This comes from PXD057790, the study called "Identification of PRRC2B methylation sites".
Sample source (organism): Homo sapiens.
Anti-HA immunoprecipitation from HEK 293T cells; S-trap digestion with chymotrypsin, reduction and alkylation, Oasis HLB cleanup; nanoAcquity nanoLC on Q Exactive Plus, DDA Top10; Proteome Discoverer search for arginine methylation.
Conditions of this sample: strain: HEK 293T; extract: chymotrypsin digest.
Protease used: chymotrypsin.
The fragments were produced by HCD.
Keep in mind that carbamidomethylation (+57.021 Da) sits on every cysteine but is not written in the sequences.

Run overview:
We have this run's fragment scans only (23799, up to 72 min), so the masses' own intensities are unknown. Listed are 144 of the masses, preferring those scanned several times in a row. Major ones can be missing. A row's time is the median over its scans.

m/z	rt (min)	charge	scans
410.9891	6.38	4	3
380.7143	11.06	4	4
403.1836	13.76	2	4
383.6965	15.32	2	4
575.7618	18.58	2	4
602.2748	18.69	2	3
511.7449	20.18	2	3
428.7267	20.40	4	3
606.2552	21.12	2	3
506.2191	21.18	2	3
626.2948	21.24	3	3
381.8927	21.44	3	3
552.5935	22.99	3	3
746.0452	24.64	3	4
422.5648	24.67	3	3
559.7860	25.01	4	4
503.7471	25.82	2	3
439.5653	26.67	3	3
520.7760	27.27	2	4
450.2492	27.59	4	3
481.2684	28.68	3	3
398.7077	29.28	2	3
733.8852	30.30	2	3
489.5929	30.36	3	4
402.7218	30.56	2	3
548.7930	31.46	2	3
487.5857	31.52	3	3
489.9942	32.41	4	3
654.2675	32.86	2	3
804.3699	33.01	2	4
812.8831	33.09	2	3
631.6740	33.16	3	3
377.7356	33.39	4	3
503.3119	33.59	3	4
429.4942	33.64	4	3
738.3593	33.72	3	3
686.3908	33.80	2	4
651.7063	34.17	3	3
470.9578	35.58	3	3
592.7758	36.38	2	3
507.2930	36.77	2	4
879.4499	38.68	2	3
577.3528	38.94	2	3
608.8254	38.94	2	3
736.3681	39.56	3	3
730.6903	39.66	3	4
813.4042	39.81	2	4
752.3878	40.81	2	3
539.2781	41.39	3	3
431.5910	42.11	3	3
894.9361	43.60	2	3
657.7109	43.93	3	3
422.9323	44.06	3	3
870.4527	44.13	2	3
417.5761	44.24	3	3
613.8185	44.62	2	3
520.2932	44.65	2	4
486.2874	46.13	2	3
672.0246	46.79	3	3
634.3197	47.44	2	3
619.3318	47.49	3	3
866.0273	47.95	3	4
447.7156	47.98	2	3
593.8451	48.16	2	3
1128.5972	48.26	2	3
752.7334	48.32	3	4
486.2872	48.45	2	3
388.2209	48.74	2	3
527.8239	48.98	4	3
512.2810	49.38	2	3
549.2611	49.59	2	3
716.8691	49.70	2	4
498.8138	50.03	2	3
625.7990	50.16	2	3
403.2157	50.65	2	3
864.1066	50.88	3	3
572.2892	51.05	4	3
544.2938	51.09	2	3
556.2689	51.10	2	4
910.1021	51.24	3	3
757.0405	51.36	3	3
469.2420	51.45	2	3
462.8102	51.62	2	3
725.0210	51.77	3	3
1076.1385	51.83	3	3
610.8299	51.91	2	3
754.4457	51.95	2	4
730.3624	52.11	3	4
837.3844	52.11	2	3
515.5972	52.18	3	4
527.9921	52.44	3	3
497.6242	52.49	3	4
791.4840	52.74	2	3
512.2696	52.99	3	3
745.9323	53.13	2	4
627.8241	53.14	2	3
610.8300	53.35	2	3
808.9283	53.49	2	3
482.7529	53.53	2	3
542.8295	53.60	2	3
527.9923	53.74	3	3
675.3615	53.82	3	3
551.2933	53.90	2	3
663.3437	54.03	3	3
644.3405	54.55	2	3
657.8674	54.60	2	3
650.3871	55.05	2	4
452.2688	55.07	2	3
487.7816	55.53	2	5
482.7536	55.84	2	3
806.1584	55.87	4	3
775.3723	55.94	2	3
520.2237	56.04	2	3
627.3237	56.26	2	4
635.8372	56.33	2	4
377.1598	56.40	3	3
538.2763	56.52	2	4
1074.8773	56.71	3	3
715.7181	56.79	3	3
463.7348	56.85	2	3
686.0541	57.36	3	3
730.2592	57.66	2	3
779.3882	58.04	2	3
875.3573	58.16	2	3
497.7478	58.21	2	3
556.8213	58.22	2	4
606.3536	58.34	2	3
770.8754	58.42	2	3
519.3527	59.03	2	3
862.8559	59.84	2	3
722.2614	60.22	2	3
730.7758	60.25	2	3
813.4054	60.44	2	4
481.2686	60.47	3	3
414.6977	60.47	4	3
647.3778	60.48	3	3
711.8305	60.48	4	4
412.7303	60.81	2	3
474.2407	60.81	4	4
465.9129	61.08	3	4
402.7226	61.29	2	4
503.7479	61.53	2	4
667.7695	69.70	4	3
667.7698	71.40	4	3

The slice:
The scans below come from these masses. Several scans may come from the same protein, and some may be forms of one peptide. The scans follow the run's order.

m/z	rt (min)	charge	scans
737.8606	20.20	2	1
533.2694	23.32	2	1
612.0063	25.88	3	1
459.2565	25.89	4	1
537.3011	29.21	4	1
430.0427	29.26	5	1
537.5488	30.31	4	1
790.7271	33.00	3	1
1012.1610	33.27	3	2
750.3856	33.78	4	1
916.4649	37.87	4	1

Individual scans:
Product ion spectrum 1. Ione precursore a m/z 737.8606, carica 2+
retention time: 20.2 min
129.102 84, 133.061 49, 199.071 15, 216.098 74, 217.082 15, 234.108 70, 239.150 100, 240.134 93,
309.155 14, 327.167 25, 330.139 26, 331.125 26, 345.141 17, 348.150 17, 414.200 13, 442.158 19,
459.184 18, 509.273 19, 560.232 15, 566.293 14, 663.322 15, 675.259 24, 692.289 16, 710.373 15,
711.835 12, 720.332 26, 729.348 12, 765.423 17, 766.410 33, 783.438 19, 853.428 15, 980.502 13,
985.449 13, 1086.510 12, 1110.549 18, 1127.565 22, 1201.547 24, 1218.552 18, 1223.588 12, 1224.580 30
What each peak is:
ion	m/z
y1+	133.061
y2-H2O+	216.098
y2-NH3+	217.082
y2+	234.108
b2-H2O+	239.150
b2-NH3+	240.134
b6-NH3++	327.167
y3-H2O+	330.139
y3-NH3+	331.125
int(SQE)	345.141
y3+	348.150
int(PTQS)	414.200
y4-H2O+	459.184
b5-NH3+	566.293
b12-NH3++	663.322
y6-NH3+	675.259
y6+	692.289
p-NH3++	729.348
b7-H2O+	765.423
b7-NH3+	766.410
b7+	783.438
b9-H2O+	980.502
b10-NH3+	1110.549
b10+	1127.565
y11+	1218.552
b11-H2O+	1223.588
b11-NH3+	1224.580
ID: QKPTQSISQENTN
Posterior probability: 90%
Protein: Protein PRRC2B (PRRC2B, Q5JSZ5)

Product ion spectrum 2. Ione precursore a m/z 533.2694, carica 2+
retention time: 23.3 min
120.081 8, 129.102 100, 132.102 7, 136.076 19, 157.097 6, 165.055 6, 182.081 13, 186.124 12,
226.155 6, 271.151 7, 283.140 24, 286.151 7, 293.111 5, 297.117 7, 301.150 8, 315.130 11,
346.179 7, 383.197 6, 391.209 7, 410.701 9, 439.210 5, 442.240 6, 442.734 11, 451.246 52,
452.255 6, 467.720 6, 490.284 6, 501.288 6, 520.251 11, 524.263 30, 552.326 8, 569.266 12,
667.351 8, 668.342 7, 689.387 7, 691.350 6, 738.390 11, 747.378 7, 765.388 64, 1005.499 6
What each peak is:
ion	m/z
y1+	132.102
b3-H2O+	283.140
b3+	301.150
b7++	346.179
y8++	383.197
int(PVGH)	391.209
b8++	410.701
b9++	439.210
b10++	467.720
int(PVGHE)	520.251
p-H2O++	524.263
y6+	569.266
y7+	668.342
b7+	691.350
y8-H2O+	747.378
y8+	765.388
ID: N[Deamidated]GKPVGHEGGL
Posterior probability: 98%
Protein: Protein PRRC2B (PRRC2B, Q5JSZ5)

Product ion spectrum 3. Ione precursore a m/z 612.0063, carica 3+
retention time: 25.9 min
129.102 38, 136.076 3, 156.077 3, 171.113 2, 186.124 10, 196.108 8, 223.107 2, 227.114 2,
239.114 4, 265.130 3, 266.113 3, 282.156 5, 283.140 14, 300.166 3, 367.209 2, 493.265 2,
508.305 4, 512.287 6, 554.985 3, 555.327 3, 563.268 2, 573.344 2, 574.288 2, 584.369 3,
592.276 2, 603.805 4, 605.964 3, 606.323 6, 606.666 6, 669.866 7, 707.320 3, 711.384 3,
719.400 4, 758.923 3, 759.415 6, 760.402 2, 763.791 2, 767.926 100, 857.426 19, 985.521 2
What each peak is:
ion	m/z
int(GL)	171.113
int(GK)	186.124
b3-H2O+	282.156
b3-NH3+	283.140
b3+	300.166
y10++	508.305
y15+++	512.287
y16+++	554.985
y13++	669.866
y14++	719.400
y15-H2O++	758.923
y15-NH3++	759.415
y15++	767.926
ID: NGKPVGHEGGLRGSSRLL
Posterior probability: 60%
Protein: Protein PRRC2B (PRRC2B, Q5JSZ5), if the peptide is right

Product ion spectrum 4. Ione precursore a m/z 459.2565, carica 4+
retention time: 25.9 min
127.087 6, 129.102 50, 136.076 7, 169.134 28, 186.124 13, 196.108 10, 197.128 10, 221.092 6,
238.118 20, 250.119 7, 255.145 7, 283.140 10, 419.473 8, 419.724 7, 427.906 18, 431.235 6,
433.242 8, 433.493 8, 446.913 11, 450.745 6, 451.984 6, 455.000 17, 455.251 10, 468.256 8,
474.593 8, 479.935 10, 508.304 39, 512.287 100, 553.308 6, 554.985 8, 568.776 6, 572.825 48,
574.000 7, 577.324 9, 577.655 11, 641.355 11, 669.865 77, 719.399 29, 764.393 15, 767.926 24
What each peak is:
ion	m/z
int(PV-CO)	169.134
int(GK)	186.124
int(PV)	197.128
b3-NH3+	283.140
y12+++	427.906
y13+++	446.913
p-NH3++++	455.000
p-NH3++++ iso1	455.251
y14+++	479.935
y10++	508.304
y15+++	512.287
b6+	553.308
y16+++	554.985
y11++	572.825
y12++	641.355
y13++	669.865
y14++	719.399
y15++	767.926
ID: NGKPVGHEGGLRGSSRLL
Posterior probability: 90%
Protein: Protein PRRC2B (PRRC2B, Q5JSZ5)

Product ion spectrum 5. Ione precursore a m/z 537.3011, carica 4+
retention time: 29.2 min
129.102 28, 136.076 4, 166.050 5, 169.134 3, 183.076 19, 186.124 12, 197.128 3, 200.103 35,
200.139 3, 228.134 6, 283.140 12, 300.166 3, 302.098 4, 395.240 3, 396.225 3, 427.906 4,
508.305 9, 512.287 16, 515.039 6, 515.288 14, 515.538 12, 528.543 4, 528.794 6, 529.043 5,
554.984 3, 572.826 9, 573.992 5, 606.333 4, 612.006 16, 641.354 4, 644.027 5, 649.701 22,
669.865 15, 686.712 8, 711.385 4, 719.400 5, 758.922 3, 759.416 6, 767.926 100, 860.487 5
Against scan 4, the neutral mass is about 312.18 Da heavier. The peaks in common include scan 4's y11++, y12++, y12+++, y13++, y14++, y15++, y15+++ and y16+++.
What each peak is:
ion	m/z
int(PV-CO)	169.134
b2-NH3+	183.076
int(GK)	186.124
int(PV)	197.128
b2+	200.103
int(LN-CO)	200.139
int(LN)	228.134
int(NGK)	300.166
b8-NH3++	396.225
y12+++	427.906
y10++	508.305
y15+++	512.287
y16+++	554.984
y11++	572.826
y17+++	573.992
y18+++	612.006
y12++	641.354
y19+++	649.701
y13++	669.865
y14++	719.400
y15-H2O++	758.922
y15-NH3++	759.416
y15++	767.926
y17++	860.487
ID: AQLNGKPVGHEGGLRGSSRLL
Posterior probability: 99%
Protein: Protein PRRC2B (PRRC2B, Q5JSZ5)

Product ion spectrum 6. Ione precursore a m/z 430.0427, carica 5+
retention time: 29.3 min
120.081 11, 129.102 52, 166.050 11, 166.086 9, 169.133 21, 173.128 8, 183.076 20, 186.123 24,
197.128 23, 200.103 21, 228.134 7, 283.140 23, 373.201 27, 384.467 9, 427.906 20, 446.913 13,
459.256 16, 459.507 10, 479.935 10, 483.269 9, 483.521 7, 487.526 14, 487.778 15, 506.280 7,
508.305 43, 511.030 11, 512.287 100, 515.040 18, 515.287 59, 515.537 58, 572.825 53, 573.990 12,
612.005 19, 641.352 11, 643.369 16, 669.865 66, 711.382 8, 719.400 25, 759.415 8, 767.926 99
Same neutral mass as scan 5, in a different charge state and at about the same time. Recurring here: that scan's y12++, y12+++, y13++, y14++, y15++, y15+++, y17+++ and y18+++.
What each peak is:
ion	m/z
int(PV-CO)	169.133
b2-NH3+	183.076
int(GK)	186.123
int(PV)	197.128
b2+	200.103
int(LN)	228.134
y12+++	427.906
y13+++	446.913
y14+++	479.935
y10++	508.305
y15+++	512.287
y11++	572.825
y17+++	573.990
y18+++	612.005
y12++	641.352
y13++	669.865
y14++	719.400
y15-NH3++	759.415
y15++	767.926
ID: AQLNGKPVGHEGGLRGSSRLL
Posterior probability: 90%
Protein: Protein PRRC2B (PRRC2B, Q5JSZ5)

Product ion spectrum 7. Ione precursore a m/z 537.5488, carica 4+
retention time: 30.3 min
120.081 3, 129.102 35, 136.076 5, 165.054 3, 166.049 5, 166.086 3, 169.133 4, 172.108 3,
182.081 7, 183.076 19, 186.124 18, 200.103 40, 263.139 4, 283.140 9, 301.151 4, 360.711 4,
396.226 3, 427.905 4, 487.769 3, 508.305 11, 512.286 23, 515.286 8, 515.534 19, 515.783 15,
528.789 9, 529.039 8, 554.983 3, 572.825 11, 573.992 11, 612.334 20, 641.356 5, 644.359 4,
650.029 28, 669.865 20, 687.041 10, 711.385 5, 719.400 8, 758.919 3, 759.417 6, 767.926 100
Relative to scan 6, this peptide measures about 0.99 Da heavier. The peaks in common include that scan's y11++, y12++, y12+++, y13++, y14++, y15++, y15+++ and y17+++. Moved by the same mass, divided by the ion's charge: that scan's y18+++ to 612.334.
What each peak is:
ion	m/z
a2+	172.108
b2-NH3+	183.076
int(GK)	186.124
b2+	200.103
int(N[Deamidated]GK)	301.151
b8-H2O++	396.226
y12+++	427.905
y10++	508.305
y15+++	512.286
y16+++	554.983
y11++	572.825
y17+++	573.992
y18+++	612.334
y12++	641.356
y19+++	650.029
y13++	669.865
y14++	719.400
y15-H2O++	758.919
y15-NH3++	759.417
y15++	767.926
ID: AQLN[Deamidated]GKPVGHEGGLRGSSRLL
Posterior probability: 90%
Protein: Protein PRRC2B (PRRC2B, Q5JSZ5)

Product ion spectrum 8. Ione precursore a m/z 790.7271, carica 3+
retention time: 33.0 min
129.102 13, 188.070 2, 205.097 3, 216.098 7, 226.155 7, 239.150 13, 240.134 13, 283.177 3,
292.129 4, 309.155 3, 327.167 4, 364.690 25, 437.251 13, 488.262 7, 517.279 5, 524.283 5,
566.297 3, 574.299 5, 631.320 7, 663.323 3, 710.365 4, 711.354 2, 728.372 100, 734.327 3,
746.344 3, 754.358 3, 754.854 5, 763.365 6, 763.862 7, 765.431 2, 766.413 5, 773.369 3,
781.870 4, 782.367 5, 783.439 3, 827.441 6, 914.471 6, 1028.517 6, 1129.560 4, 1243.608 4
Against scan 1, this peptide measures about 895.45 Da heavier. The peaks in common include scan 1's b7+. Shifted by that mass: that scan's y1+ to 1028.517 (y10+ here), y2+ to 1129.560 (y11+ here), y3+ to 1243.608 (y12+ here).
What each peak is:
ion	m/z
y1+	205.097
int(QS)	216.098
int(KP)	226.155
b2-H2O+	239.150
b2-NH3+	240.134
int(GPK)	283.177
y2+	292.129
int(PGGP)	309.155
b6-NH3++	327.167
y7++	364.690
b4-H2O+	437.251
y4+	517.279
int(PGGPKS)	524.283
b5-NH3+	566.297
y5+	574.299
y6+	631.320
b12-NH3++	663.323
y7-H2O+	710.365
y7+	728.372
b14-H2O++	763.365
b14-NH3++	763.862
b7-H2O+	765.431
b7-NH3+	766.413
b7+	783.439
y8+	827.441
y9+	914.471
y10+	1028.517
y11+	1129.560
y12+	1243.608
ID: QKPTQSISQENTNSVPGGPKSW
Posterior probability: 99%
Protein: Protein PRRC2B (PRRC2B, Q5JSZ5)

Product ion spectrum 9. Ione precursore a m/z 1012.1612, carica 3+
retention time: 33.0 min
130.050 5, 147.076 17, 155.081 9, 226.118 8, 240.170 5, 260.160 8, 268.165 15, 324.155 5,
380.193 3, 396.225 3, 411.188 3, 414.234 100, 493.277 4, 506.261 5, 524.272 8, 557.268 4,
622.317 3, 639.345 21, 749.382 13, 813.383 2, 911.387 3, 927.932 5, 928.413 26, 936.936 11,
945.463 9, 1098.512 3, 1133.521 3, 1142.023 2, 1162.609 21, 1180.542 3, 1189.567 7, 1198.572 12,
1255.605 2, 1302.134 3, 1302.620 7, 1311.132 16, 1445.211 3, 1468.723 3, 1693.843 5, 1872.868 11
What each peak is:
ion	m/z
y1-NH3+	130.050
y1+	147.076
int(PG)	155.081
int(QP)	226.118
y2+	260.160
int(PGL)	268.165
int(PPE)	324.155
int(PQPG)	380.193
y4-H2O+	396.225
int(PPES)	411.188
y4+	414.234
int(PQPGL)	493.277
int(PPESL)	524.272
b5+	557.268
y6-NH3+	622.317
y6+	639.345
b7+	813.383
b8-NH3+	911.387
b18-H2O++	927.932
b8+	928.413
b18++	936.936
b21++	1098.512
b22-NH3++	1133.521
b22++	1142.023
y11+	1162.609
b23-H2O++	1189.567
b23++	1198.572
b25-NH3++	1302.620
b25++	1311.132
b18+	1872.868
ID: ANKQDQQDPKSSSATASQPPESLPQPGLQ
Posterior probability: 90%
Protein: Protein PRRC2B (PRRC2B, Q5JSZ5)

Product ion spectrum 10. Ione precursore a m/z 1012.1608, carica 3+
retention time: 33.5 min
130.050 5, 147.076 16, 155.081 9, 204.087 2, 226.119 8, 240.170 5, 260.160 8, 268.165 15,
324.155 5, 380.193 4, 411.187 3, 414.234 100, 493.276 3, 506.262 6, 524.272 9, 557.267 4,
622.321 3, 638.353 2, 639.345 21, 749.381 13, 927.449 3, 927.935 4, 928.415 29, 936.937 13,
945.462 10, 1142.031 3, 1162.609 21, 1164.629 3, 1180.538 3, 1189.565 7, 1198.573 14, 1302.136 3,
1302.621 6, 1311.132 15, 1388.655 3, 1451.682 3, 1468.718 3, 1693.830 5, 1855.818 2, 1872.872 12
Same precursor as scan 9 and at about the same time. Shared peaks include that scan's b22++, b23++, b25++, y1+, y2+, y4+, y6+ and y11+.
What each peak is:
ion	m/z
y1-NH3+	130.050
y1+	147.076
int(PG)	155.081
int(QP)	226.119
y2+	260.160
int(PGL)	268.165
int(PPE)	324.155
int(PQPG)	380.193
int(PPES)	411.187
y4+	414.234
int(PQPGL)	493.276
int(PPESL)	524.272
b5+	557.267
y6-NH3+	622.321
y6+	639.345
b18-H2O++	927.935
b8+	928.415
b18++	936.937
b22++	1142.031
y11+	1162.609
b23-H2O++	1189.565
b23++	1198.573
b25-NH3++	1302.621
b25++	1311.132
b18+	1872.872
ID: ANKQDQQDPKSSSATASQPPESLPQPGLQ
Posterior probability: 90%
Protein: Protein PRRC2B (PRRC2B, Q5JSZ5)

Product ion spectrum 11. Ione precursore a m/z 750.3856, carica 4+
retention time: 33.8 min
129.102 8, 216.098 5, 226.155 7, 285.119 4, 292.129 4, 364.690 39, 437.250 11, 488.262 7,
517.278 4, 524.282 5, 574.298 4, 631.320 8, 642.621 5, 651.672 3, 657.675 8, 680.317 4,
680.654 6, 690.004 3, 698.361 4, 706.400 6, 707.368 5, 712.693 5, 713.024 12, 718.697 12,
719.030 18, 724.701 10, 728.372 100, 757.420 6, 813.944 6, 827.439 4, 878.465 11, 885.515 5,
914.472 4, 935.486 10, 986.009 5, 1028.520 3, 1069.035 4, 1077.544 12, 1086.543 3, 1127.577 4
Compared with scan 8, this peptide measures about 628.35 Da heavier. The peaks in common include that scan's y4+, y5+, y6+, y7+, y7++, y8+, y9+ and y10+.
What each peak is:
ion	m/z
int(QS)	216.098
int(KP)	226.155
y2+	292.129
y7++	364.690
int(PGGPK)	437.250
y4+	517.278
int(PGGPKS)	524.282
y5+	574.298
y6+	631.320
b18+++	657.675
b13++	706.400
b20+++	724.701
y7+	728.372
b7+	757.420
b15++	813.944
y8+	827.439
b16++	878.465
b8+	885.515
y9+	914.472
b17++	935.486
b18++	986.009
y10+	1028.520
b20-H2O++	1077.544
b20++	1086.543
b21-NH3++	1127.577
ID: KSVSNLQKPTQSISQENTNSVPGGPKSW
Posterior probability: 99%
Protein: Protein PRRC2B (PRRC2B, Q5JSZ5)

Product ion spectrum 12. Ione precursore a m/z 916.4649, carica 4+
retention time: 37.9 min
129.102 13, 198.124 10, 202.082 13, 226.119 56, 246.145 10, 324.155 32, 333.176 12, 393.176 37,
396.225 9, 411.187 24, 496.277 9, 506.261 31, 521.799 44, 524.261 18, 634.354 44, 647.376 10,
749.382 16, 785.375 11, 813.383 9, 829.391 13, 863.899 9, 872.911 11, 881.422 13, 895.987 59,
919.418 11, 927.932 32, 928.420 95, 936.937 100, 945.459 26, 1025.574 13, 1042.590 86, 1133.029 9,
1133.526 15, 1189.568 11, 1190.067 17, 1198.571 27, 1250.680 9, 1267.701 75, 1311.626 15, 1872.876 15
Compared with scan 9, the neutral mass is about 628.37 Da heavier. The peaks in common include scan 9's b7+, b8+, b18+, b18++ and b23++. Shifted by that mass: scan 9's y4+ to 1042.590 (y10+ here), y6+ to 1267.701 (y12+ here).
What each peak is:
ion	m/z
int(QP-CO)	198.124
int(SN)	202.082
int(QP)	226.119
y2+	246.145
int(PPE)	324.155
y3+	333.176
int(QPGL)	396.225
int(PPES)	411.187
y10++	521.799
y12++	634.354
y6+	647.376
b7+	813.383
b16++	829.391
b17-H2O++	863.899
b17++	872.911
y17++	895.987
b18-H2O++	927.932
b8+	928.420
b18++	936.937
y10+	1042.590
b22-H2O++	1133.029
b22-NH3++	1133.526
b23-H2O++	1189.568
b23-NH3++	1190.067
b23++	1198.571
y12-NH3+	1250.680
y12+	1267.701
b18+	1872.876
ID: ANKQDQQDPKSSSATASQPPESLPQPGLQKSVSNL
Posterior probability: 90%
Protein: Protein PRRC2B (PRRC2B, Q5JSZ5)

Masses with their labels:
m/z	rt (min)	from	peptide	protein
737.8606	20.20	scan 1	QKPTQSISQENTN	PRRC2B
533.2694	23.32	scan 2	N[Deamidated]GKPVGHEGGL	PRRC2B
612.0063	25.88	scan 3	NGKPVGHEGGLRGSSRLL (uncertain)	PRRC2B, if the peptide is right
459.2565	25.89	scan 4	NGKPVGHEGGLRGSSRLL	PRRC2B
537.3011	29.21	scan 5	AQLNGKPVGHEGGLRGSSRLL	PRRC2B
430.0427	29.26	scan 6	AQLNGKPVGHEGGLRGSSRLL	PRRC2B
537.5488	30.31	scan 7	AQLN[Deamidated]GKPVGHEGGLRGSSRLL	PRRC2B
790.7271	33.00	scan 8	QKPTQSISQENTNSVPGGPKSW	PRRC2B
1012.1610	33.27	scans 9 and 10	ANKQDQQDPKSSSATASQPPESLPQPGLQ	PRRC2B
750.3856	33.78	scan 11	KSVSNLQKPTQSISQENTNSVPGGPKSW	PRRC2B
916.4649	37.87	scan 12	ANKQDQQDPKSSSATASQPPESLPQPGLQKSVSNL	PRRC2B

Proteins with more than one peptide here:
- Scans 1, 2, 4, 5, 6, 7, 8, 9, 10, 11 and 12: 8 peptides of Protein PRRC2B (PRRC2B, Q5JSZ5). These scans cover residues 88-165 of its 2229 residues. Scan 3 may belong here too.